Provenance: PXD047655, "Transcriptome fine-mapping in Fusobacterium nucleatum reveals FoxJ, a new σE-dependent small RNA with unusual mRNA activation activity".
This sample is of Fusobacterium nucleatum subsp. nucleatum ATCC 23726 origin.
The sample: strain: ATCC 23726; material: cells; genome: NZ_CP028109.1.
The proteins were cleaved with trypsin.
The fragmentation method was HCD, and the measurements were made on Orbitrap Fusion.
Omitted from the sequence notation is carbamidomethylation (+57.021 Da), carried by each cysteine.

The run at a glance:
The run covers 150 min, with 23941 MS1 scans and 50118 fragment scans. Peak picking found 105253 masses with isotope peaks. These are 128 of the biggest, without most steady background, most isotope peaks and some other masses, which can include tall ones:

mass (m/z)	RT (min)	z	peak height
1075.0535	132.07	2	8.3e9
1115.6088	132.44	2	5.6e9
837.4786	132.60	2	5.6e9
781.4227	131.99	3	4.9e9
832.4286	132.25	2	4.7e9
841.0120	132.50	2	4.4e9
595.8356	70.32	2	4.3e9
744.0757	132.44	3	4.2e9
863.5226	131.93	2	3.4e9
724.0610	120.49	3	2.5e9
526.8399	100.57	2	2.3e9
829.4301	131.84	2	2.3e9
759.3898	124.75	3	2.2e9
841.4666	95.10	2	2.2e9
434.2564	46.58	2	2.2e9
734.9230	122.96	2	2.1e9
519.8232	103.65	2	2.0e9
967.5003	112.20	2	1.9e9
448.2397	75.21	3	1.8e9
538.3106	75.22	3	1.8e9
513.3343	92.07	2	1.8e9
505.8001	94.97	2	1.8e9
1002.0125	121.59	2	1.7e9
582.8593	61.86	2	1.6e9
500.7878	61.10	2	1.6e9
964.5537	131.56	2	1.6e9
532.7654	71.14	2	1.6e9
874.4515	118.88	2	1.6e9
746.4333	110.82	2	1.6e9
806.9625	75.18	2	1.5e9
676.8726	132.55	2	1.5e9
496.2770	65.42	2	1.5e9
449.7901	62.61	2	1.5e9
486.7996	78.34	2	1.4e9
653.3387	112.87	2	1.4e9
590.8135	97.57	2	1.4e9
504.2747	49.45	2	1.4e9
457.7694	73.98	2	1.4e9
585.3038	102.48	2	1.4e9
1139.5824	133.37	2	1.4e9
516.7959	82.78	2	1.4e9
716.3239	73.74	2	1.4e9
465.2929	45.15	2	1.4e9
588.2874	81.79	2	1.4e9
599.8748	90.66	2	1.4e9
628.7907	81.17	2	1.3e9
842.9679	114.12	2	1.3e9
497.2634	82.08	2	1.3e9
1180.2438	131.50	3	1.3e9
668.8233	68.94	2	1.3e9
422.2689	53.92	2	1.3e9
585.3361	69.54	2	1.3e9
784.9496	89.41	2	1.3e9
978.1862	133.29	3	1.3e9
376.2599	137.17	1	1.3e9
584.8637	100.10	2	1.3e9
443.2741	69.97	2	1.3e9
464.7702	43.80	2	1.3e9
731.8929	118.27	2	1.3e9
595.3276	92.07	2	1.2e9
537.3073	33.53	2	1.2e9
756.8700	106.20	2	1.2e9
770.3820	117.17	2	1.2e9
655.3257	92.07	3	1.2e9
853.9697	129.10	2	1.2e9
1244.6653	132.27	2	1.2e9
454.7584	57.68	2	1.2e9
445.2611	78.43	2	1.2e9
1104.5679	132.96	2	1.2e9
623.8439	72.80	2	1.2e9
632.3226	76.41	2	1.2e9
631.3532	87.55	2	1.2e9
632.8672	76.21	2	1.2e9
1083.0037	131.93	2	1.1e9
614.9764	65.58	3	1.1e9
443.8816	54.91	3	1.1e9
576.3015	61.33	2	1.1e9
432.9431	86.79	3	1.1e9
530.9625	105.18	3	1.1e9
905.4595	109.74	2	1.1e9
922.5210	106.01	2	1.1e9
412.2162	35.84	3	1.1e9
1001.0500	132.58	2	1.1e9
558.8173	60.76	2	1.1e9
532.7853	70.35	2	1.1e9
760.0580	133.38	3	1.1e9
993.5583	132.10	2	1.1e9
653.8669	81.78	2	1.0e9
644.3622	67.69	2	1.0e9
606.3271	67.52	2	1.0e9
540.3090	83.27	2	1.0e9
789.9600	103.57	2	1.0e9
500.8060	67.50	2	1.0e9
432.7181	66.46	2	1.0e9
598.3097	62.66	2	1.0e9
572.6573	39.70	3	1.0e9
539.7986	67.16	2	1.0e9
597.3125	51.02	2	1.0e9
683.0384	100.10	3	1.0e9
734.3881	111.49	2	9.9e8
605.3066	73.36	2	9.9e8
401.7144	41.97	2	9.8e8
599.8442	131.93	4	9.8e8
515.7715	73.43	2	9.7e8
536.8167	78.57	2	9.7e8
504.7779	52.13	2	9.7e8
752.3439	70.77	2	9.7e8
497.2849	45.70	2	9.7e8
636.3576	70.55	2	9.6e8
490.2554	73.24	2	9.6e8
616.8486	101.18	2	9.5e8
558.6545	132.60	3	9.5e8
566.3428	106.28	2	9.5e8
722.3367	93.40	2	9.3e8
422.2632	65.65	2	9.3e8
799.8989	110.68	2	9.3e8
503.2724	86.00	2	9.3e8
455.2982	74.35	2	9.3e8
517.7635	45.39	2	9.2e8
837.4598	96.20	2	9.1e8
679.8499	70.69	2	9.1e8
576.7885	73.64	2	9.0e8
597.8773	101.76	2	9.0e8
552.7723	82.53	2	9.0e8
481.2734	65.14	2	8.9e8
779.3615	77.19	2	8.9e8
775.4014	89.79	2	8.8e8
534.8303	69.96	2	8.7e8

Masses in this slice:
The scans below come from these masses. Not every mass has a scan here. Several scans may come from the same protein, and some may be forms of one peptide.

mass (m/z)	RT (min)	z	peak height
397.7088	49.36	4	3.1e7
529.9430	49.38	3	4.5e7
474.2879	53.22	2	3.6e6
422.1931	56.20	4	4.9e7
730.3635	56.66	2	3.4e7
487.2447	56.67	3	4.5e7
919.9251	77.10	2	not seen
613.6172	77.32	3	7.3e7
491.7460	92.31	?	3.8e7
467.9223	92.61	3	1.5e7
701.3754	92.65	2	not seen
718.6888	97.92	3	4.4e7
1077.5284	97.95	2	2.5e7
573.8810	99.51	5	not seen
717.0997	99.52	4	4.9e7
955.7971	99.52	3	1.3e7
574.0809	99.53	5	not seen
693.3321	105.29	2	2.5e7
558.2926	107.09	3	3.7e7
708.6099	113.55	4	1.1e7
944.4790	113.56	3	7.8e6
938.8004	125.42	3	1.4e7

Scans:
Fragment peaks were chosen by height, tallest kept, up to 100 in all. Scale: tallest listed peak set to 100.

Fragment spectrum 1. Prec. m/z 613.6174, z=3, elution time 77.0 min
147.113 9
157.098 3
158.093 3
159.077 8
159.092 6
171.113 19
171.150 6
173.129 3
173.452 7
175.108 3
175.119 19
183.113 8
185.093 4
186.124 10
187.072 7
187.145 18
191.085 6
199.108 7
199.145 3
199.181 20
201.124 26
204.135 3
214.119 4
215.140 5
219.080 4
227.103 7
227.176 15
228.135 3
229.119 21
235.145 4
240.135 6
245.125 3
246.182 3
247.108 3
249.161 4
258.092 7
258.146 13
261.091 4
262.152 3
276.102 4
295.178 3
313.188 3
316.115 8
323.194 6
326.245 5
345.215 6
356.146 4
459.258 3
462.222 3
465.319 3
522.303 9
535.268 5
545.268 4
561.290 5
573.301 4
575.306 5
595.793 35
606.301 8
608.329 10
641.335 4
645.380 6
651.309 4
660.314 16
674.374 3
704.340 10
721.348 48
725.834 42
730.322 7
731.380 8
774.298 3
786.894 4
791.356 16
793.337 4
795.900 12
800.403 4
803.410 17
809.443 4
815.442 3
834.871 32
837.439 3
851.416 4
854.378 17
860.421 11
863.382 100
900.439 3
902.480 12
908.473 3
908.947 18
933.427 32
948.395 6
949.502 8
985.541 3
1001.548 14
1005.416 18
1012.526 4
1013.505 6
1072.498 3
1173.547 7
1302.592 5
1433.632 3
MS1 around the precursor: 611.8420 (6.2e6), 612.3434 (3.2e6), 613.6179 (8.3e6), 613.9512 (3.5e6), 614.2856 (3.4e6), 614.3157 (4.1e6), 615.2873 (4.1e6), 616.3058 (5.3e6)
Ion assignments:
y(1) +R: 175.119
y(2) +S: 262.152
y(4) +CI: 535.268
y(5) +W: 721.348
y(7) +PD: 933.427
y(8)^2 +R: 545.268
y(9)^2 +T: 595.793
y(10)^2 +E: 660.314
y(11)^2 +M: 725.834
y(12)^2 +M: 791.356
y(13)^2 +S: 834.871
y(14)^2 +G: 863.382
b(2) +IG: 171.113
b(3) +S: 258.146
y(1)-NH3: 158.093
y(2)-NH3: 245.125
y(8)-NH3: 1072.498
y(9)-NH3: 1173.547
y(10)-NH3: 1302.592
y(10)-H2O^2: 651.309
y(11)-NH3: 1433.632
y(14)-H2O^2: 854.378
b(3)-H2O: 240.135
int. IS-CO: 173.129
int. IS-H2O: 183.113
int. SM-CO: 191.085
int. IS: 201.124
int. SM: 219.080
int. GSM-H2O: 258.092
int. ME: 261.091
int. GSM: 276.102
W immonium: 159.092
Assignment: IGSMMETRPDWCISR - confident
From: Isoleucine--tRNA ligase (ileS, Q8RH47)
Probably mixed in: LIVVVMNNPTK [z=2] - y(1) 147.113, b(2) 227.176, b(3) 326.245, y(3) 345.215, y(4) 459.258, y(5) 573.301, y(6) 704.340, y(7) 803.410, y(8) 902.480, y(9) 1001.548

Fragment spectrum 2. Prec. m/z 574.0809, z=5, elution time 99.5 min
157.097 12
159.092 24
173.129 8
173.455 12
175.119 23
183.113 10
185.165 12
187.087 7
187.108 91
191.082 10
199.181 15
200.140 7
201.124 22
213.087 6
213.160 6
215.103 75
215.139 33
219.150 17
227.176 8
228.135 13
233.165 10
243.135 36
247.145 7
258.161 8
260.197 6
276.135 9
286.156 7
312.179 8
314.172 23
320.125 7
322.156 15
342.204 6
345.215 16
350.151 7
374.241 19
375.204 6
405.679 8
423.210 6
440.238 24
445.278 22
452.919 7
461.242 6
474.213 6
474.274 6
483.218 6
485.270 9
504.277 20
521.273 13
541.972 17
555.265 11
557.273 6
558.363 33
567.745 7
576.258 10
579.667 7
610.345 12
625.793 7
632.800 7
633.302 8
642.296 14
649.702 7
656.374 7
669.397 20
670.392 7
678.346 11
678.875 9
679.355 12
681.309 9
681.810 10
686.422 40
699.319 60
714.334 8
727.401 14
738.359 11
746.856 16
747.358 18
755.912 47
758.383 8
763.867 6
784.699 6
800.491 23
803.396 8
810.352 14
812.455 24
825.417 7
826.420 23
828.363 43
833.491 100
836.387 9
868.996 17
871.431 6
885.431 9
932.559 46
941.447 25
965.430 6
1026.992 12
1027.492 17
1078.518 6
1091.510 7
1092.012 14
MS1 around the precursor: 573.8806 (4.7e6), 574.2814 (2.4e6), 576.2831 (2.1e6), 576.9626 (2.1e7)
Ion assignments:
y(1) +R: 175.119
y(2) +H: 312.179
y(3) +Q: 440.238
y(4) +D: 555.265
y(5) +S: 642.296
y(6) +G: 699.319
y(7) +E: 828.363
y(8) +L: 941.447
y(17)^2: 1026.992
y(18)^2 +E: 1091.510
b(2) +GV: 157.097
y(3)-NH3: 423.210
y(6)-H2O: 681.309
y(7)-H2O: 810.352
y(7)-H2O^2: 405.679
b(13)-H2O^2: 758.383
W immonium: 159.092
y(17)^2 isotope: 1027.492
y(18)^2 isotope: 1092.012
Assignment: GVLEVWEGLHRPCDLYLEGSDQHR with an M+1 precursor - fairly confident
From: Isoleucine--tRNA ligase (ileS, Q8RH47)

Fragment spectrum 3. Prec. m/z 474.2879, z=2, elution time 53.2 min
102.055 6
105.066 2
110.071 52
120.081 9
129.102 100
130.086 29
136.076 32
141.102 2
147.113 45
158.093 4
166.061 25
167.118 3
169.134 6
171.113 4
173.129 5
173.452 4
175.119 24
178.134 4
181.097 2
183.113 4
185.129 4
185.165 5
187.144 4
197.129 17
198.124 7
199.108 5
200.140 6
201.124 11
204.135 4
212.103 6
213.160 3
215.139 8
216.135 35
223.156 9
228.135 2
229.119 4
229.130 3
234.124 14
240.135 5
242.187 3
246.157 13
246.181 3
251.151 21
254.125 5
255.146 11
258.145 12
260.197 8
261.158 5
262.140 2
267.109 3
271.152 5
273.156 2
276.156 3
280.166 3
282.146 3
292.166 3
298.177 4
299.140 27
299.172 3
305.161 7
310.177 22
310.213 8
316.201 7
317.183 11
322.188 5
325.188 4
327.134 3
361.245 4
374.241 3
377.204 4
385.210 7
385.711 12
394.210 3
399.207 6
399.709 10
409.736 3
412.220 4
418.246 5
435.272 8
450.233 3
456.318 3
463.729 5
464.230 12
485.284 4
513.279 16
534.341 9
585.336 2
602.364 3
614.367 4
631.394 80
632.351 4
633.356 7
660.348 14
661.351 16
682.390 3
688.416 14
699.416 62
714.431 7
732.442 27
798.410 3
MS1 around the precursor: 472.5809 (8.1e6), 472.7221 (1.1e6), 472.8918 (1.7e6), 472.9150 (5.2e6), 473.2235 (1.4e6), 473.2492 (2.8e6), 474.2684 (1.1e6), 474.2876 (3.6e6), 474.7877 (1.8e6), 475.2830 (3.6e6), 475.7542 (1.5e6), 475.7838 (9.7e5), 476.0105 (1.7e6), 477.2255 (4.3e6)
Ion assignments:
y(1) +R: 175.119
y(2) +F: 322.188
y(3) +I: 435.272
y(4) +V: 534.341
y(5) +P: 631.394
y(5)^2: 316.201
y(6) +T: 732.442
b(2) +SK: 216.135
b(3) +T: 317.183
y(1)-NH3: 158.093
y(2)-NH3: 305.161
y(3)-NH3: 418.246
y(5)-NH3: 614.367
y(6)-H2O: 714.431
b(2)-H2O: 198.124
b(2)-NH3: 199.108
b(3)-H2O: 299.172
int. TPV-H2O: 280.166
int. TPV: 298.177
int. PVI: 310.213
F immonium: 120.081
Assignment: SKTPVIFR - confident
From: Isoleucine--tRNA ligase (ileS, Q8RH47)

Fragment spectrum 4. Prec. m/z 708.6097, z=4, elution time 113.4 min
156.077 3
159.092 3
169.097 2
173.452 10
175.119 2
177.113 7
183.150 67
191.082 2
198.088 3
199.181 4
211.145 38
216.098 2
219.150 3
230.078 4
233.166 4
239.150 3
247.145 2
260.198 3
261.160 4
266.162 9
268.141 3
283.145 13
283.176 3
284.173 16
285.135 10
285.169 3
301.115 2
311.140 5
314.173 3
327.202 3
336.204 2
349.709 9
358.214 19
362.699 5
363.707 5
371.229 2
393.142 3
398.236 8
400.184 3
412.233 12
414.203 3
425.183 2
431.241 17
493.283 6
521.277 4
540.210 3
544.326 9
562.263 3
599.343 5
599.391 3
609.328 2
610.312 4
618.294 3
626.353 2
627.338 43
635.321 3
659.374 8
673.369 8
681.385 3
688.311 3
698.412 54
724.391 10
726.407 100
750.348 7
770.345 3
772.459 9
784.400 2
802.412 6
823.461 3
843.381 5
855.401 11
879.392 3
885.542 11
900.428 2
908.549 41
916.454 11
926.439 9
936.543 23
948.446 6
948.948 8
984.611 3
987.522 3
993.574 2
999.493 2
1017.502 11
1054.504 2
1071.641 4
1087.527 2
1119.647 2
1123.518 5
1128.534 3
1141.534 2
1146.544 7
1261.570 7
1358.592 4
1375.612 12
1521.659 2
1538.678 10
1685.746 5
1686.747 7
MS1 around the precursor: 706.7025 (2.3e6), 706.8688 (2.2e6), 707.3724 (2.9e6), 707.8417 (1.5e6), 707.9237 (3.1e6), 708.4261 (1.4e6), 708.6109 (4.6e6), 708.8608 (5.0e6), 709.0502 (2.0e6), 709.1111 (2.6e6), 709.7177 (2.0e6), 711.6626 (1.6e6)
Ion assignments:
y(2) +HK: 284.173
y(3) +F: 431.241
y(4) +I: 544.326
y(5) +E: 673.369
y(6) +E: 802.412
y(6)^3: 268.141
y(7) +N: 916.454
y(8) +T: 1017.502
y(9) +E: 1146.544
y(10) +D: 1261.570
y(11) +N: 1375.612
y(11)^2: 688.311
y(12) +Y: 1538.678
y(13) +F: 1685.746
y(13)^2: 843.381
y(15)^2 +PI: 948.446
b(2) +QR: 285.169
b(5) +VWG: 627.338
b(5)^2: 314.173
b(6) +V: 726.407
b(6)^2: 363.707
b(7) +P: 823.461
b(7)^2: 412.233
b(8) +I: 936.543
y(2)-H2O: 266.162
y(6)-H2O: 784.400
y(8)-H2O: 999.493
y(9)-H2O: 1128.534
y(11)-NH3: 1358.592
y(12)-NH3: 1521.659
b(5)-H2O: 609.328
b(5)-NH3: 610.312
a(5): 599.343
a(6): 698.412
a(8): 908.549
int. PI-CO: 183.150
int. TN-H2O: 198.088
int. PI: 211.145
int. TN: 216.098
int. ND: 230.078
int. IF-CO: 233.166
int. IF: 261.160
int. FY-CO: 283.145
int. FH: 285.135
int. FY: 311.140
int. PIF: 358.214
int. YND: 393.142
int. FYN: 425.183
int. PIFY: 521.277
int. FYND: 540.210
int. PIFYN: 635.321
int. PIFYND: 750.348
W immonium: 159.092
y(15)^2 isotope: 948.948
y(13) isotope: 1686.747
Assignment: QRVWGVPIPIFYNDETNEEIFHK - fairly confident
From: Isoleucine--tRNA ligase (ileS, Q8RH47)

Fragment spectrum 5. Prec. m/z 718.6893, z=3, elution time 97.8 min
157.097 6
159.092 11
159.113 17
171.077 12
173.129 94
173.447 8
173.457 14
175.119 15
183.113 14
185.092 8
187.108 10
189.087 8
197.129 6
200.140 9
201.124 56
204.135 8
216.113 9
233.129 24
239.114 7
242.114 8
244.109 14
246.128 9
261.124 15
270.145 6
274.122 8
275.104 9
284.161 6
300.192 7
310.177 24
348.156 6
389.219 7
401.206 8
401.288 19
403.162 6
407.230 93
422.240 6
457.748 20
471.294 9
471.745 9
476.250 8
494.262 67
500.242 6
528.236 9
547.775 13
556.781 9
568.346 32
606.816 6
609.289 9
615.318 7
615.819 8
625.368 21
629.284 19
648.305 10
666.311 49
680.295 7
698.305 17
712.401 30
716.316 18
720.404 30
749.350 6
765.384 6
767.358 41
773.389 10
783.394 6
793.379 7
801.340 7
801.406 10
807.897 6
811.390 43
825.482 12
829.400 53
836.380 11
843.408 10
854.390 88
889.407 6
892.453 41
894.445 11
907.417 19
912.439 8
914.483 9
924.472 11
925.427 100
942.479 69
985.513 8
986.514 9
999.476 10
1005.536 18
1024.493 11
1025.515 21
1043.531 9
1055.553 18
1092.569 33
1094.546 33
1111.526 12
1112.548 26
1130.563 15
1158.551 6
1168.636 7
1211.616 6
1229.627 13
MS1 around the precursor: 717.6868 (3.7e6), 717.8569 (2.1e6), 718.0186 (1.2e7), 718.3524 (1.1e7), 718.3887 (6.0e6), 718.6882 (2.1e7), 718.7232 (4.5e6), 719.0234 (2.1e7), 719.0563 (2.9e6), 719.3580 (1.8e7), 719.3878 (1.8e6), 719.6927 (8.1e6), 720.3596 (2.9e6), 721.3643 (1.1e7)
Ion assignments:
y(2) +YK: 310.177
y(3) +P: 407.230
y(4) +S: 494.262
y(5) +D: 609.289
y(6) +G: 666.311
y(7) +T: 767.358
y(8) +S: 854.390
y(9) +A: 925.427
y(10) +V: 1024.493
y(11) +S: 1111.526
b(2) +GW: 244.109
b(4) +FH: 528.236
b(5) +T: 629.284
b(6) +S: 716.316
b(7) +L: 829.400
b(8) +L: 942.479
b(8)^2: 471.745
b(9) +T: 1043.531
b(10) +S: 1130.563
b(11) +V: 1229.627
b(11)^2: 615.318
b(15)^2: 773.389
y(3)-H2O: 389.219
y(4)-H2O: 476.250
y(6)-H2O: 648.305
y(7)-H2O: 749.350
y(8)-H2O: 836.380
y(9)-H2O: 907.417
b(6)-H2O: 698.305
b(7)-H2O: 811.390
b(8)-H2O: 924.472
b(9)-H2O: 1025.515
b(10)-H2O: 1112.548
b(10)-H2O^2: 556.781
b(11)-H2O: 1211.616
a(2): 216.113
a(4): 500.242
a(7): 801.406
a(8): 914.483
int. SP-CO: 157.097
int. SV-CO: 159.113
int. TS-H2O: 171.077
int. SL-CO: 173.129
int. SL-H2O: 183.113
int. SP: 185.092
int. SV: 187.108
int. TS: 189.087
int. SL: 201.124
int. PY-CO: 233.129
int. HT: 239.114
int. PY: 261.124
int. SPY: 348.156
W immonium: 159.092
b(11)^2 isotope: 615.819
Assignment: GWFHTSLLTSVASTGDSPYK - confident
From: Isoleucine--tRNA ligase (ileS, Q8RH47)

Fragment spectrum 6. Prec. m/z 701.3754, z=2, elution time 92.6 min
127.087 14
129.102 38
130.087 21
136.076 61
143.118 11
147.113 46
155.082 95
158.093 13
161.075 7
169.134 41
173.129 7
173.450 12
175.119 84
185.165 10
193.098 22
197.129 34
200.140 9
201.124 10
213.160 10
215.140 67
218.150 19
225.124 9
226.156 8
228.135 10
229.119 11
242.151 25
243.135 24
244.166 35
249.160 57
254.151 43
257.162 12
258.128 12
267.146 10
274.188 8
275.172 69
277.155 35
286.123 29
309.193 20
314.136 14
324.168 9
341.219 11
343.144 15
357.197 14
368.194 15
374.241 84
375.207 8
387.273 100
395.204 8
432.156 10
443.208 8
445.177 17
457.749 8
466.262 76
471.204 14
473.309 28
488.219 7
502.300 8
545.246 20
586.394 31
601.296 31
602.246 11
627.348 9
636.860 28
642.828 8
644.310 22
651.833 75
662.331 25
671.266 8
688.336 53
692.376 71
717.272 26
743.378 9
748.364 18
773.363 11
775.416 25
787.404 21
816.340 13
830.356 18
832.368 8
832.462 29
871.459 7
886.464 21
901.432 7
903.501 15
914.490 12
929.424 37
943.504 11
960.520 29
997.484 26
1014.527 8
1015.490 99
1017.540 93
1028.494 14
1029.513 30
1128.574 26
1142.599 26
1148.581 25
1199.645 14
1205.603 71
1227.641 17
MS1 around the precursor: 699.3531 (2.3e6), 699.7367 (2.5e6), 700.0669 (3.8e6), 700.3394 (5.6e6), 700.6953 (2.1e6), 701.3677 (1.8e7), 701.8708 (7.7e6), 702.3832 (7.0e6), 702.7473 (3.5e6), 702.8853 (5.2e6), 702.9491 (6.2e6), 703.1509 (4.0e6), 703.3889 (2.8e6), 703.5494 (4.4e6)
Ion assignments:
y(1) +R: 175.119
y(2) +V: 274.188
y(3) +L: 387.273
y(4) +D: 502.300
y(5) +C: 662.331
y(6) +I: 775.416
y(7)^2 +R: 466.262
y(10)^2 +ILD: 636.860
b(2) +EI: 243.135
b(5) +LDR: 627.348
b(8) +ICD: 1015.490
b(9) +L: 1128.574
b(10) +V: 1227.641
y(1)-NH3: 158.093
y(2)-NH3: 257.162
y(7)-NH3: 914.490
y(7)-NH3^2: 457.749
y(8)-NH3: 1029.513
y(9)-NH3: 1142.599
b(2)-H2O: 225.124
b(8)-H2O: 997.484
a(2): 215.140
a(10): 1199.645
p-H2O^2: 692.376
int. CDLV: 488.219
Assignment: EILDRICDLVR - fairly confident
From: Isoleucine--tRNA ligase (ileS, Q8RH47)

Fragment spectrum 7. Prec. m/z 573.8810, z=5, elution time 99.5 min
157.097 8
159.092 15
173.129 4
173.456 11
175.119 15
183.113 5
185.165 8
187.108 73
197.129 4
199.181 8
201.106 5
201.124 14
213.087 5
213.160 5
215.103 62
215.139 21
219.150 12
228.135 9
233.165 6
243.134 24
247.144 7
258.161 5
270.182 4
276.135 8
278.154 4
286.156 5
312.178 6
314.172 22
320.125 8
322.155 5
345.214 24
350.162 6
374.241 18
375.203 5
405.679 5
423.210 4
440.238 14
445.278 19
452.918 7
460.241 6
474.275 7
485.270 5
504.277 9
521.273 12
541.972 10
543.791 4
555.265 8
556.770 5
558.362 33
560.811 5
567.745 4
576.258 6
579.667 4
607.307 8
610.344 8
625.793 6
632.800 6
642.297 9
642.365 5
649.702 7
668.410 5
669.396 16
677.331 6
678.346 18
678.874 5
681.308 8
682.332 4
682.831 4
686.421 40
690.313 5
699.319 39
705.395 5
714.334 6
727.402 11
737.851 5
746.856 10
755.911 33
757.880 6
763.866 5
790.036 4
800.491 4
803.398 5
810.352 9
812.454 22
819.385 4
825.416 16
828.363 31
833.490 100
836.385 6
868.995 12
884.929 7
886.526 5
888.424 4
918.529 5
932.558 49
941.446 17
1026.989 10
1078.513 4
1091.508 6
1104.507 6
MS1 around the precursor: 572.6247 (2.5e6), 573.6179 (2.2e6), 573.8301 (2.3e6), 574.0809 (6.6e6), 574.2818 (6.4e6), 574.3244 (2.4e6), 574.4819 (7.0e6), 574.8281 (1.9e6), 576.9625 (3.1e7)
Ion assignments:
y(1) +R: 175.119
y(2) +H: 312.178
y(3) +Q: 440.238
y(4) +D: 555.265
y(5) +S: 642.297
y(6) +G: 699.319
y(6)^2: 350.162
y(7) +E: 828.363
y(8) +L: 941.446
y(9) +Y: 1104.507
y(17)^2: 1026.989
y(18)^2 +E: 1091.508
y(19)^3 +W: 790.036
b(2) +GV: 157.097
b(3) +L: 270.182
y(3)-NH3: 423.210
y(6)-H2O: 681.308
y(7)-H2O: 810.352
y(7)-H2O^2: 405.679
W immonium: 159.092
Assignment: GVLEVWEGLHRPCDLYLEGSDQHR - confident
From: Isoleucine--tRNA ligase (ileS, Q8RH47)

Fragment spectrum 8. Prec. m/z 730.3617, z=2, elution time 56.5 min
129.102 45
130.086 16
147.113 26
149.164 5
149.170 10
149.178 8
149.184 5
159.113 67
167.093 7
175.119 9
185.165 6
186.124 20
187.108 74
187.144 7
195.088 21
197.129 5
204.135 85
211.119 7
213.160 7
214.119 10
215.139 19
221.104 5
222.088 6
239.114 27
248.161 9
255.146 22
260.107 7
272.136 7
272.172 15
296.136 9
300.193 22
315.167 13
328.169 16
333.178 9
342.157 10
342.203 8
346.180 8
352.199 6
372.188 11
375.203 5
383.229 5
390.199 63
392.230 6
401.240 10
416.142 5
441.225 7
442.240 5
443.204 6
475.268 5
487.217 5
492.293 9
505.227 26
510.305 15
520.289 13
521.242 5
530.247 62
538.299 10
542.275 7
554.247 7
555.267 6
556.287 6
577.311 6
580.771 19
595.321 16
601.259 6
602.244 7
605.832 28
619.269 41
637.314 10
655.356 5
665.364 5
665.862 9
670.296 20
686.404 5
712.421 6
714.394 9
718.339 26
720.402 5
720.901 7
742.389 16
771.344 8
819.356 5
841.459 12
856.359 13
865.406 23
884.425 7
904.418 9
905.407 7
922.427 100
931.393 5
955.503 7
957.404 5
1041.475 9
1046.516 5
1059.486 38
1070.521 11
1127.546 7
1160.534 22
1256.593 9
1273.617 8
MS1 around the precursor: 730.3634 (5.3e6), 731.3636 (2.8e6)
Ion assignments:
y(1) +K: 147.113
y(2) +G: 204.135
y(3) +E: 333.178
y(4) +G: 390.199
y(5) +D: 505.227
y(6) +N: 619.269
y(7) +V: 718.339
y(8) +F: 865.406
y(9) +G: 922.427
y(10) +H: 1059.486
y(10)^2: 530.247
y(11) +T: 1160.534
y(11)^2: 580.771
y(12) +L: 1273.617
y(12)^2: 637.314
b(2) +SV: 187.108
b(3) +L: 300.193
b(4) +T: 401.240
b(5) +H: 538.299
b(6) +G: 595.321
b(7) +F: 742.389
b(8) +V: 841.459
b(9) +N: 955.503
b(10) +D: 1070.521
b(11) +G: 1127.546
b(12) +E: 1256.593
y(1)-H2O: 129.102
y(1)-NH3: 130.086
y(2)-H2O: 186.124
y(3)-H2O: 315.167
y(4)-H2O: 372.188
y(5)-H2O: 487.217
y(6)-H2O: 601.259
y(6)-NH3: 602.244
y(9)-H2O: 904.418
y(9)-NH3: 905.407
y(10)-H2O: 1041.475
y(10)-H2O^2: 521.242
b(4)-H2O: 383.229
b(5)-H2O: 520.289
b(6)-H2O: 577.311
a(2): 159.113
a(5): 510.305
a(7): 714.394
int. HG-CO: 167.093
int. VL-CO: 185.165
int. LT-CO: 187.144
int. HG: 195.088
int. LT-H2O: 197.129
int. TH-CO: 211.119
int. VL: 213.160
int. VN: 214.119
int. LT: 215.139
int. TH-H2O: 221.104
int. TH: 239.114
int. THG: 296.136
int. HGF: 342.157
int. LTH: 352.199
int. NDGE: 416.142
int. HGFV: 441.225
int. THGF: 443.204
Assignment: SVLTHGFVNDGEGK - confident
From: Isoleucine--tRNA ligase (ileS, Q8RH47)

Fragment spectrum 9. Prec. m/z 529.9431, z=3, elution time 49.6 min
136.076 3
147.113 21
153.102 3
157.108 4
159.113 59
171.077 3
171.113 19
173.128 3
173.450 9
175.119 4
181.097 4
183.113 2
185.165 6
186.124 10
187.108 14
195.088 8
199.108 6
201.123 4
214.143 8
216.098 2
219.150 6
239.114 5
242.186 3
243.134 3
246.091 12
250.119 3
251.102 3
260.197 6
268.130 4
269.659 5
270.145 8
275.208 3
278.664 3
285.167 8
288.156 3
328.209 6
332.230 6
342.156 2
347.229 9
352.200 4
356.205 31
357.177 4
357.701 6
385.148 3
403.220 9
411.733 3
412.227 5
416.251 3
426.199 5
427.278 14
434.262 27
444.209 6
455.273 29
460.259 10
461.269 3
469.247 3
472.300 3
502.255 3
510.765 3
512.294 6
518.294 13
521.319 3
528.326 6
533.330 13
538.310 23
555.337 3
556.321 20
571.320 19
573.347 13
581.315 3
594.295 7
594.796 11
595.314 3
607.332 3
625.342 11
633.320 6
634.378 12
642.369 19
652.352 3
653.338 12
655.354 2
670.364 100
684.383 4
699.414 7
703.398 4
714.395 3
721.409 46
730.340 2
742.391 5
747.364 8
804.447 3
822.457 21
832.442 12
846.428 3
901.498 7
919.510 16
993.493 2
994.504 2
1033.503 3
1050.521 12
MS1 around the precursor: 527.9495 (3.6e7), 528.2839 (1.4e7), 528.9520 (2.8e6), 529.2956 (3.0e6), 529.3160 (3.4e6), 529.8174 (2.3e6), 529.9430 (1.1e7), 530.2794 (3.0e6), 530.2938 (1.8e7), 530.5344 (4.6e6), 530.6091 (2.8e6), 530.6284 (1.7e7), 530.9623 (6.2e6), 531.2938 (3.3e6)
Against scan 8, the neutral mass is about 128.10 Da heavier. The peaks in common include scan 8's b(2), b(7) and y(1). Moved by the same mass: scan 8's y(2) to 332.230 (y(3) here), y(3) to 461.269 (y(4) here), y(4) to 518.294 (y(5) here), y(5) to 633.320 (y(6) here), y(6) to 747.364 (y(7) here).
Ion assignments:
y(1) +K: 147.113
y(2) +K: 275.208
y(3) +G: 332.230
y(4) +E: 461.269
y(5) +G: 518.294
y(6) +D: 633.320
y(7) +N: 747.364
y(8) +V: 846.428
y(9) +F: 993.493
y(10) +G: 1050.521
y(11)^2 +H: 594.295
b(2) +SV: 187.108
b(7): 742.391
y(7)-NH3: 730.340
y(10)-NH3: 1033.503
b(8)-H2O^2: 412.227
b(9)-H2O^2: 469.247
a(2): 159.113
a(7): 714.395
y(9) isotope: 994.504
Assignment: SVLTHGFVNDGEGKK - confident
From: Isoleucine--tRNA ligase (ileS, Q8RH47)
Probably mixed in: RQAVTNPTSTVSSIK [z=3] - y(2) 260.197, b(2) 285.167, y(3) 347.229, b(3) 356.205, y(4) 434.262, b(4) 455.273, y(5) 533.330, b(5) 556.321, y(6) 634.378, b(6) 670.364, y(7) 721.409, y(8) 822.457, y(9) 919.510

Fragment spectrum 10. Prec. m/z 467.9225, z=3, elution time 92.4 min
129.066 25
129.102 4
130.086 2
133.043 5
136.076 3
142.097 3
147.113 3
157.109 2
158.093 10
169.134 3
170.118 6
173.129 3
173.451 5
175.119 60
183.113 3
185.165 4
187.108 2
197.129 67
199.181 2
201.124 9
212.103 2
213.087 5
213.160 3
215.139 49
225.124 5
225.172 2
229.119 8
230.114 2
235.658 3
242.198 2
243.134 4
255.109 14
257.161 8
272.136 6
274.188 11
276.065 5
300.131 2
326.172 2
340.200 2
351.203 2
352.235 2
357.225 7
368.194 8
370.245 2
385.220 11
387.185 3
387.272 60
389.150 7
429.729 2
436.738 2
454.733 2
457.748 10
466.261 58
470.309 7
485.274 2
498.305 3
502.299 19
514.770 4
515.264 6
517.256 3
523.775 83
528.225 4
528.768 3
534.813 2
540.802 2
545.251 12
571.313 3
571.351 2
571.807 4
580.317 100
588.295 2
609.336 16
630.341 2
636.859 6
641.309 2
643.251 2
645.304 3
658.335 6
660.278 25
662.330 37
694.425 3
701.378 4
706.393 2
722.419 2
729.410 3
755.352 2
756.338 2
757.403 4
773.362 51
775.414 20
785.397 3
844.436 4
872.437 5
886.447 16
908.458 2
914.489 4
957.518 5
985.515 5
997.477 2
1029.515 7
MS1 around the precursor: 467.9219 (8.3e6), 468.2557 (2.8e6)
Same neutral mass as scan 6, in a different charge state and at about the same time. The peaks in common include scan 6's y(1), y(2), y(3), y(4), y(5), y(6), y(7)^2 and y(10)^2.
Ion assignments:
y(1) +R: 175.119
y(2) +V: 274.188
y(3) +L: 387.272
y(4) +D: 502.299
y(5) +C: 662.330
y(6) +I: 775.414
y(7)^2 +R: 466.261
y(8)^2 +D: 523.775
y(9)^2 +L: 580.317
y(10)^2 +I: 636.859
b(2) +EI: 243.134
y(1)-H2O: 157.109
y(1)-NH3: 158.093
y(2)-NH3: 257.161
y(3)-NH3: 370.245
y(4)-NH3: 485.274
y(5)-NH3: 645.304
y(6)-H2O: 757.403
y(7)-NH3: 914.489
y(7)-NH3^2: 457.748
y(8)-NH3: 1029.515
y(8)-H2O^2: 514.770
y(8)-NH3^2: 515.264
y(9)-H2O^2: 571.313
y(9)-NH3^2: 571.807
b(2)-H2O: 225.124
b(5)-H2O: 609.336
b(6)-H2O: 722.419
b(8)-H2O: 997.477
a(2): 215.139
p^2: 701.378
int. LV-CO: 185.165
int. LD-CO: 201.124
int. LV: 213.160
int. LD: 229.119
int. DR: 272.136
int. CD: 276.065
int. LDR: 385.220
int. ICD: 389.150
int. ILDR: 498.305
int. DRIC: 545.251
C(cam) immonium: 133.043
Assignment: EILDRICDLVR - confident
From: Isoleucine--tRNA ligase (ileS, Q8RH47)

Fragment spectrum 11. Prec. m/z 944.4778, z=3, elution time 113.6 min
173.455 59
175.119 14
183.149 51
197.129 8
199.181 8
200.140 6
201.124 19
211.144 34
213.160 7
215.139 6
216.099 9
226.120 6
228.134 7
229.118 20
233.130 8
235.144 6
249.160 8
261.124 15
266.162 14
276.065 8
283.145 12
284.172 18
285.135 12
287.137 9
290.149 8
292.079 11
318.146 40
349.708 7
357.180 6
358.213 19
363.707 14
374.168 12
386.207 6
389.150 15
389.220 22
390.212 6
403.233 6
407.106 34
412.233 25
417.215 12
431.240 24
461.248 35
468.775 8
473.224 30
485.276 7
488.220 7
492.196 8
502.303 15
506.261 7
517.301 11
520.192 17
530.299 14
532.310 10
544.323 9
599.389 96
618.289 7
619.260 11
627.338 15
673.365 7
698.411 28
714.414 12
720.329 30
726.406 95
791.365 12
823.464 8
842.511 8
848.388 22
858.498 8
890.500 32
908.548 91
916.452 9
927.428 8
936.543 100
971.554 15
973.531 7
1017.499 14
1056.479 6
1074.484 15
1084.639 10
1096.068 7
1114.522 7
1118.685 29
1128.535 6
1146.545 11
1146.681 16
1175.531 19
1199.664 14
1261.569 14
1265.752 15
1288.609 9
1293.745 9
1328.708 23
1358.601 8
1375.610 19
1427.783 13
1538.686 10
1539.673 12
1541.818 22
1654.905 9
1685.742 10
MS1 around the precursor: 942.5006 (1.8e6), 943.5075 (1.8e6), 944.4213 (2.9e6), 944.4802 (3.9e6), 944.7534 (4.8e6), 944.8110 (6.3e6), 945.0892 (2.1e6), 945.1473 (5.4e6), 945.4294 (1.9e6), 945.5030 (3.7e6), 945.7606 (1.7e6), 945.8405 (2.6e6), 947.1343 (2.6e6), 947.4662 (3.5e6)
Same neutral mass as scan 4, at another charge and at about the same time. Shared peaks include scan 4's y(5), y(7), y(8), y(9), y(10), y(11), y(12) and y(13).
Ion assignments:
y(2) +HK: 284.172
y(3) +F: 431.240
y(4) +I: 544.323
y(5) +E: 673.365
y(7) +NE: 916.452
y(8) +T: 1017.499
y(9) +E: 1146.545
y(10) +D: 1261.569
y(11) +N: 1375.610
y(12) +Y: 1538.686
y(13) +F: 1685.742
b(5): 627.338
b(6) +V: 726.406
b(6)^2: 363.707
b(7) +P: 823.464
b(7)^2: 412.233
b(8) +I: 936.543
b(8)^2: 468.775
b(9)^2 +P: 517.301
b(10) +I: 1146.681
b(11) +F: 1293.745
y(2)-H2O: 266.162
y(9)-H2O: 1128.535
a(6): 698.411
a(8): 908.548
a(10): 1118.685
a(11): 1265.752
int. PIF: 358.213
Assignment: QRVWGVPIPIFYNDETNEEIFHK - fairly confident
From: Isoleucine--tRNA ligase (ileS, Q8RH47)
Probably mixed in: MCDLVLDGGFGAFCLTEPGAGSDASAGR [z=3] - y(1) 175.119, b(2) 292.079, y(4) 390.212, b(3) 407.106, y(5) 461.248, b(4) 520.192, b(5) 619.260, y(8) 720.329, y(9) 791.365, y(10) 848.388, y(12) 1074.484, y(13) 1175.531, y(14) 1288.609

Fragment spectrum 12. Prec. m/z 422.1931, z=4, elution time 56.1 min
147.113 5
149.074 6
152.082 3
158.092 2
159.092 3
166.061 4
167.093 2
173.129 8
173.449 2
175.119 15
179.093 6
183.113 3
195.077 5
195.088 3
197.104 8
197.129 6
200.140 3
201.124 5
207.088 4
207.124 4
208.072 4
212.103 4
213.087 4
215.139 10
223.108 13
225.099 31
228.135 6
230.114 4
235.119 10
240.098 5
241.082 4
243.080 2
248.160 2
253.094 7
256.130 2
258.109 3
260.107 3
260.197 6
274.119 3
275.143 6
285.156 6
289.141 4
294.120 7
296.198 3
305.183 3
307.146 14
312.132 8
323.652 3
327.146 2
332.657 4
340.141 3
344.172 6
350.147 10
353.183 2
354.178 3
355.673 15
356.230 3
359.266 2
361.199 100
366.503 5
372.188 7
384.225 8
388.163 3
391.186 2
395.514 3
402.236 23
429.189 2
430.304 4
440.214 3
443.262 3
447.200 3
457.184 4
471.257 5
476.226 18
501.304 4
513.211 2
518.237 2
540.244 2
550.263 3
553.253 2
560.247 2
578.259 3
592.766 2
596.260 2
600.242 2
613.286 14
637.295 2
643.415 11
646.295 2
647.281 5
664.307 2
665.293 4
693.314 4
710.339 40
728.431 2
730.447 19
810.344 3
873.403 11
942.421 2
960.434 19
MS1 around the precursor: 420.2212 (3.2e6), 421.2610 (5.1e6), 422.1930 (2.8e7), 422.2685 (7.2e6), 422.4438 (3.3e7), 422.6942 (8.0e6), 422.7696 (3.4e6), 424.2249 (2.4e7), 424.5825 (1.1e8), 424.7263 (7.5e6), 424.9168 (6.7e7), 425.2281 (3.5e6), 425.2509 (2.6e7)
Ion assignments:
y(1) +R: 175.119
y(2) +W: 361.199
y(3) +D: 476.226
y(4) +H: 613.286
y(4)^2: 307.146
y(5) +P: 710.339
y(5)^2: 355.673
y(6) +Y: 873.403
y(7) +S: 960.434
y(8)^3 +H: 366.503
y(9)^2 +S: 592.766
y(9)^3: 395.514
b(2) +MQ: 260.107
y(1)-NH3: 158.092
y(2)-NH3: 344.172
y(4)-NH3: 596.260
y(5)-NH3: 693.314
y(7)-H2O: 942.421
y(8)-H2O^2: 540.244
b(2)-NH3: 243.080
int. IS-CO: 173.129
int. IS-H2O: 183.113
int. SH-CO: 197.104
int. IS: 201.124
int. SH-H2O: 207.088
int. PH-CO: 207.124
int. SH: 225.099
int. QE-CO: 230.114
int. PH: 235.119
int. QE-H2O: 240.098
int. HD: 253.094
int. QE: 258.109
int. SHS-H2O: 294.120
int. SHS: 312.132
int. PHD: 350.147
int. HSY: 388.163
int. YPHD: 513.211
W immonium: 159.092
Assignment: MQEISHSYPHDWR - confident
From: Isoleucine--tRNA ligase (ileS, Q8RH47)
Probably mixed in: INIVPGTK [z=2] - y(1) 147.113, b(2) 228.135, y(2) 248.160, y(3) 305.183, y(4) 402.236, y(5) 501.304, y(7) 728.431

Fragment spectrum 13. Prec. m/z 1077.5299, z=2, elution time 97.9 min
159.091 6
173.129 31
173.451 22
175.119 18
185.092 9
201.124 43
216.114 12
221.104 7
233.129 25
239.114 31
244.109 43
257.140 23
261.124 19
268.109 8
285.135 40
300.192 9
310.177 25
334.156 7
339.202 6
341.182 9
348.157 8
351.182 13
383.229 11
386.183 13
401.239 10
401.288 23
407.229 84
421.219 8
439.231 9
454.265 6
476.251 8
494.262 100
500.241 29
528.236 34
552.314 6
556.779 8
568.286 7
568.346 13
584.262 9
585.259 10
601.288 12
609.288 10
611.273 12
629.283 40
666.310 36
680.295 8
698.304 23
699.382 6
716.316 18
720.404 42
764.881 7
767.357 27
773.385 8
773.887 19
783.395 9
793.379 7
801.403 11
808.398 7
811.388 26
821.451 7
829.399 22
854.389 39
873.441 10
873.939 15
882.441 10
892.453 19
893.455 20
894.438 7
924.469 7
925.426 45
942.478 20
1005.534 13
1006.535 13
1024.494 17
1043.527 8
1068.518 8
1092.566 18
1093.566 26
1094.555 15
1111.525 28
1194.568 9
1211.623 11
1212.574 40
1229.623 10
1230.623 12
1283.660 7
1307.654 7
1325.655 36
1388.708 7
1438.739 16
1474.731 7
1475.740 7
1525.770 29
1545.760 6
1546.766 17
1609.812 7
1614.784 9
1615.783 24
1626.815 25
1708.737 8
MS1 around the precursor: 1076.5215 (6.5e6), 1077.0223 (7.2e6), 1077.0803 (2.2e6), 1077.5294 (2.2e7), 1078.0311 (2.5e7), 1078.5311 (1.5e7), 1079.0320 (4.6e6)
Same neutral mass as scan 5, in a different charge state and at about the same time. Recurring here: that scan's y(4), y(5), y(6), y(7), y(8), y(9), y(10) and y(11).
Ion assignments:
y(2) +YK: 310.177
y(3) +P: 407.229
y(4) +S: 494.262
y(5) +D: 609.288
y(6) +G: 666.310
y(7) +T: 767.357
y(8) +S: 854.389
y(9) +A: 925.426
y(10) +V: 1024.494
y(11) +S: 1111.525
y(12) +T: 1212.574
y(13) +L: 1325.655
y(14) +L: 1438.739
y(15) +S: 1525.770
y(16) +T: 1626.815
y(17)^2 +H: 882.441
b(2) +GW: 244.109
b(4) +FH: 528.236
b(5) +T: 629.283
b(6) +S: 716.316
b(7) +L: 829.399
b(8) +L: 942.478
b(9) +T: 1043.527
b(11) +SV: 1229.623
b(15): 1545.760
b(15)^2: 773.385
y(4)-H2O: 476.251
y(12)-H2O: 1194.568
y(13)-H2O: 1307.654
y(16)-NH3: 1609.812
y(17)-H2O^2: 873.441
y(17)-NH3^2: 873.939
b(5)-H2O: 611.273
b(6)-H2O: 698.304
b(7)-H2O: 811.388
b(8)-H2O: 924.469
b(10)-H2O^2: 556.779
b(11)-H2O: 1211.623
a(2): 216.114
a(4): 500.241
a(5): 601.288
a(7): 801.403
p-H2O^2: 1068.518
int. SL-CO: 173.129
int. SP: 185.092
int. SL: 201.124
int. HT-H2O: 221.104
int. PY-CO: 233.129
int. HT: 239.114
int. FH-CO: 257.140
int. PY: 261.124
int. FH: 285.135
int. WF: 334.156
int. SPY: 348.157
int. FHT: 386.183
int. LTSV: 401.239
int. HTSL: 439.231
W immonium: 159.091
b(11) isotope: 1230.623
Assignment: GWFHTSLLTSVASTGDSPYK - confident
From: Isoleucine--tRNA ligase (ileS, Q8RH47)

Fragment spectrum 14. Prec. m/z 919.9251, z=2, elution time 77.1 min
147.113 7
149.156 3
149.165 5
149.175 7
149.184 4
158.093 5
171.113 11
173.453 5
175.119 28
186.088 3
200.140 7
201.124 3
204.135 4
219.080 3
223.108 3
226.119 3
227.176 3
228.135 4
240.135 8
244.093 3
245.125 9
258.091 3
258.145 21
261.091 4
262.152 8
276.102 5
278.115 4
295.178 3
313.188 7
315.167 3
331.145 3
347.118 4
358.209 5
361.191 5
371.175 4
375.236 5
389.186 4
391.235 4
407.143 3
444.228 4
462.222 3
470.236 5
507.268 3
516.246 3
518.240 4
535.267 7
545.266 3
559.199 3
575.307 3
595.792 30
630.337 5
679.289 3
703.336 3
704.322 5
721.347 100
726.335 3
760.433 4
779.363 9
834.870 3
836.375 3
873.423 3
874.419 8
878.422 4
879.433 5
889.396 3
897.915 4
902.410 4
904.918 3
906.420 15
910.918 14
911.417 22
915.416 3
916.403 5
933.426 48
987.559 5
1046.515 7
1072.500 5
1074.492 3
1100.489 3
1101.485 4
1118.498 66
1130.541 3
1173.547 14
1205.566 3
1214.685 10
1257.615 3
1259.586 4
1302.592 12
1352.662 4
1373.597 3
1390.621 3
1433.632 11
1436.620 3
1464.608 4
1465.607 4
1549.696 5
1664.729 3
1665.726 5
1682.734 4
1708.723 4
The same neutral mass as scan 1, in a different charge state and at about the same time. Shared peaks include that scan's y(1), y(2), y(4), y(5), y(7), y(8)^2, y(9)^2 and y(13)^2.
Ion assignments:
y(1) +R: 175.119
y(2) +S: 262.152
y(3) +I: 375.236
y(4) +C: 535.267
y(5) +W: 721.347
y(6) +D: 836.375
y(7) +P: 933.426
y(8)^2 +R: 545.266
y(9)^2 +T: 595.792
y(13)^2: 834.870
b(2) +IG: 171.113
b(3) +S: 258.145
b(4) +M: 389.186
b(8): 906.420
b(10) +PD: 1118.498
b(12) +WC: 1464.608
b(14) +IS: 1664.729
y(1)-NH3: 158.093
y(2)-NH3: 245.125
y(3)-NH3: 358.209
y(4)-NH3: 518.240
y(5)-H2O: 703.336
y(5)-NH3: 704.322
y(7)-H2O: 915.416
y(7)-NH3: 916.403
y(8)-NH3: 1072.500
y(9)-NH3: 1173.547
y(10)-NH3: 1302.592
y(11)-NH3: 1433.632
y(14)-NH3: 1708.723
b(3)-H2O: 240.135
b(4)-H2O: 371.175
b(8)-NH3: 889.396
b(10)-H2O: 1100.489
a(4): 361.191
a(8): 878.422
a(12): 1436.620
p-H2O^2: 910.918
p-NH3^2: 911.417
int. IS: 201.124
int. SM: 219.080
int. GSM-H2O: 258.091
int. ME: 261.091
int. GSM: 276.102
int. WC: 347.118
int. GSMM: 407.143
int. TRPD: 470.236
int. PDWC: 559.199
b(10)-H2O isotope: 1101.485
b(12) isotope: 1465.607
b(14) isotope: 1665.726
Assignment: IGSMMETRPDWCISR - confident
From: Isoleucine--tRNA ligase (ileS, Q8RH47)

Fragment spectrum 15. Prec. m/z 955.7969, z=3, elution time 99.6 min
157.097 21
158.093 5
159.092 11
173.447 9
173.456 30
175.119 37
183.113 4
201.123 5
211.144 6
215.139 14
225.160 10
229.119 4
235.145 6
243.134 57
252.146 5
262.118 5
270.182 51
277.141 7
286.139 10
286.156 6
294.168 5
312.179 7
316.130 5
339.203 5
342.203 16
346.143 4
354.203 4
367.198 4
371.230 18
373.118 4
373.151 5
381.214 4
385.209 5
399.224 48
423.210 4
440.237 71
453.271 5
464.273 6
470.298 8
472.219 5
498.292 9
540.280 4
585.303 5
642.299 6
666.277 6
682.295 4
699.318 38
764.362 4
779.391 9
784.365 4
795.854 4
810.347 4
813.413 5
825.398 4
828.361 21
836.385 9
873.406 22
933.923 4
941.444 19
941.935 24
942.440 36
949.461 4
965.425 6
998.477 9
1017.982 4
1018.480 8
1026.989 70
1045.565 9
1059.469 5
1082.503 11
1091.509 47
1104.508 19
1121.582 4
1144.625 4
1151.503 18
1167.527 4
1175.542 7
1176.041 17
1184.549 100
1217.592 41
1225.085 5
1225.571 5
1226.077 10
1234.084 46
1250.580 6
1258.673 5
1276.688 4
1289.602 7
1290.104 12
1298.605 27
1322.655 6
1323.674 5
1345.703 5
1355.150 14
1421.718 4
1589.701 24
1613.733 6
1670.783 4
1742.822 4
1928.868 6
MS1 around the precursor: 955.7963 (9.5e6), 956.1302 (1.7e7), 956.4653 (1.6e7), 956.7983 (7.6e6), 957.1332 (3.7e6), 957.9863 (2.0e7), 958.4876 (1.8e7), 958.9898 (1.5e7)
The same neutral mass as scan 7, in a different charge state and at about the same time. Shared peaks include scan 7's y(3), y(5), y(6), y(7), y(8), y(9), y(17)^2 and y(18)^2.
Ion assignments:
y(1) +R: 175.119
y(2) +H: 312.179
y(3) +Q: 440.237
y(5) +SD: 642.299
y(6) +G: 699.318
y(7) +E: 828.361
y(8) +L: 941.444
y(9) +Y: 1104.508
y(10) +L: 1217.592
y(13) +PCD: 1589.701
y(14)^2 +R: 873.406
y(15)^2 +H: 941.935
y(16)^2 +L: 998.477
y(17)^2 +G: 1026.989
y(18)^2 +E: 1091.509
y(19)^2 +W: 1184.549
y(20)^2 +V: 1234.084
y(21)^2 +E: 1298.605
y(22)^2 +L: 1355.150
b(2) +GV: 157.097
b(3) +L: 270.182
b(4) +E: 399.224
b(5) +V: 498.292
b(7) +WE: 813.413
b(11): 1276.688
y(1)-NH3: 158.093
y(2)-H2O: 294.168
y(3)-NH3: 423.210
y(6)-NH3: 682.295
y(7)-H2O: 810.347
y(17)-H2O^2: 1017.982
y(17)-NH3^2: 1018.480
y(18)-H2O^2: 1082.503
y(19)-H2O^2: 1175.542
y(19)-NH3^2: 1176.041
y(20)-H2O^2: 1225.085
y(20)-NH3^2: 1225.571
y(21)-H2O^2: 1289.602
y(21)-NH3^2: 1290.104
b(4)-H2O: 381.214
b(11)-H2O: 1258.673
a(4): 371.230
a(5): 470.298
int. EV-CO: 201.123
int. LE-CO: 215.139
int. EV: 229.119
int. LE: 243.134
int. VW: 286.156
int. WE: 316.130
int. VLE: 342.203
int. PCD: 373.118
int. WEG: 373.151
int. GLHR: 464.273
int. VWEG: 472.219
W immonium: 159.092
y(15)^2 isotope: 942.440
y(20)-NH3^2 isotope: 1226.077
Assignment: GVLEVWEGLHRPCDLYLEGSDQHR - confident
From: Isoleucine--tRNA ligase (ileS, Q8RH47)

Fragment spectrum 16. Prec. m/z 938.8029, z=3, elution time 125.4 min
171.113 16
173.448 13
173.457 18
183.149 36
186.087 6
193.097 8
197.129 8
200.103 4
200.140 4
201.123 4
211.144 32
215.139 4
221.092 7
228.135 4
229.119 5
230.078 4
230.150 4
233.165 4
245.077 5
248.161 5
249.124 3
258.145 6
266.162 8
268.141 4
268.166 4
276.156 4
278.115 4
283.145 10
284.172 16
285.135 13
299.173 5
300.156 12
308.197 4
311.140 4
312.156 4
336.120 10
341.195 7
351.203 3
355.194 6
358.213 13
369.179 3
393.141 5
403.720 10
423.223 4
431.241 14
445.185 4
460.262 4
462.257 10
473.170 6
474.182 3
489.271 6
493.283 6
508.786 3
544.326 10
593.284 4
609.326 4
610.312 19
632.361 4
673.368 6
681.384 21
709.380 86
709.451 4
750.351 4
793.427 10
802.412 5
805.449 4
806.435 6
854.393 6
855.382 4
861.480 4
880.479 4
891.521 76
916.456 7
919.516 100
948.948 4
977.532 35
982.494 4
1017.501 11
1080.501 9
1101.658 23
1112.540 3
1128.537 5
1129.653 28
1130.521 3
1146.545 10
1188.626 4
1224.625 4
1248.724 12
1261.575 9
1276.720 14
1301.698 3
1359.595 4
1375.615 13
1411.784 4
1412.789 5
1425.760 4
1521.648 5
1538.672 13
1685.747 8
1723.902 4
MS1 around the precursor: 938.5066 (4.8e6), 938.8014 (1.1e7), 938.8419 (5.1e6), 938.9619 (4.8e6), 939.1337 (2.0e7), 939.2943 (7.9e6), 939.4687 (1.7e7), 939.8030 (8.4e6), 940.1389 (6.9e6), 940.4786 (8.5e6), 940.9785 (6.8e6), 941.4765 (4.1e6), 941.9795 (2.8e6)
Compared with scan 4, this peptide measures about 17.02 Da lighter. Shared peaks include scan 4's y(6), y(7), y(8), y(9), y(10), y(11), y(12) and y(13). Moved by the same mass, divided by the ion's charge: scan 4's b(2) to 268.141, b(5) to 610.312, b(6) to 709.380, b(6)^2 to 355.194, b(7) to 806.435.
Ion assignments:
y(2) +HK: 284.172
y(3) +F: 431.241
y(4) +I: 544.326
y(5) +E: 673.368
y(6) +E: 802.412
y(7) +N: 916.456
y(8) +T: 1017.501
y(9) +E: 1146.545
y(10) +D: 1261.575
y(11) +N: 1375.615
y(12) +Y: 1538.672
y(13) +F: 1685.747
b(2) +(pyro)-QR: 268.141
b(5) +VWG: 610.312
b(6) +V: 709.380
b(6)^2: 355.194
b(7) +P: 806.435
b(7)^2: 403.720
b(8) +I: 919.516
b(8)^2: 460.262
b(9)^2 +P: 508.786
b(10) +I: 1129.653
b(11) +F: 1276.720
y(2)-H2O: 266.162
y(9)-H2O: 1128.537
y(12)-NH3: 1521.648
b(5)-NH3: 593.284
a(6): 681.384
a(8): 891.521
a(10): 1101.658
a(11): 1248.724
int. PIP: 308.197
int. PIF: 358.213
int. YND: 393.141
int. ETNE: 474.182
int. PIFYND: 750.351
Assignment: (pyro)-QRVWGVPIPIFYNDETNEEIFHK - confident
From: Isoleucine--tRNA ligase (ileS, Q8RH47)
Probably mixed in: GLEISLGYSHPVIIDEIPGITFSVEK [z=3] - b(2) 171.113, y(2) 276.156, b(3) 300.156, y(4) 462.257, y(5) 609.326, y(8) 880.479, y(9) 977.532, b(16) 1723.902

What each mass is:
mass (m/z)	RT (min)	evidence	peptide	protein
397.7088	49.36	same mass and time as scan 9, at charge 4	SVLTHGFVNDGEGKK	ileS
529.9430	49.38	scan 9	SVLTHGFVNDGEGKK	ileS
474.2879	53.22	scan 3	SKTPVIFR	ileS
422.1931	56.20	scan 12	MQEISHSYPHDWR	ileS
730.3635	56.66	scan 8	SVLTHGFVNDGEGK	ileS
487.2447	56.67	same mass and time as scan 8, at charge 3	SVLTHGFVNDGEGK	ileS
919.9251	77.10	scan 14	IGSMMETRPDWCISR	ileS
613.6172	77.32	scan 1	IGSMMETRPDWCISR	ileS
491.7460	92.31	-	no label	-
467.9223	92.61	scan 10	EILDRICDLVR	ileS
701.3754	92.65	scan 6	EILDRICDLVR	ileS
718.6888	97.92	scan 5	GWFHTSLLTSVASTGDSPYK	ileS
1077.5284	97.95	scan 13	GWFHTSLLTSVASTGDSPYK	ileS
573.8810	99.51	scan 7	GVLEVWEGLHRPCDLYLEGSDQHR	ileS
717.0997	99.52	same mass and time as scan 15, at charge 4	GVLEVWEGLHRPCDLYLEGSDQHR	ileS
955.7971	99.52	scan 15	GVLEVWEGLHRPCDLYLEGSDQHR	ileS
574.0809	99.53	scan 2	GVLEVWEGLHRPCDLYLEGSDQHR with an M+1 precursor	ileS
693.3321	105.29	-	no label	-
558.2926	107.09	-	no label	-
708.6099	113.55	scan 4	QRVWGVPIPIFYNDETNEEIFHK	ileS
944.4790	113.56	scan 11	QRVWGVPIPIFYNDETNEEIFHK	ileS
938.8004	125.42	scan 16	(pyro)-QRVWGVPIPIFYNDETNEEIFHK	ileS

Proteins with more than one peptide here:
- Scans 1, 2, 3, 4, 5, 6, 7, 8, 9, 10, 11, 12, 13, 14, 15 and 16: 9 peptides of Isoleucine--tRNA ligase (ileS, Q8RH47). These scans cover residues 394-414, 450-498 and 548-606 of its 933 residues.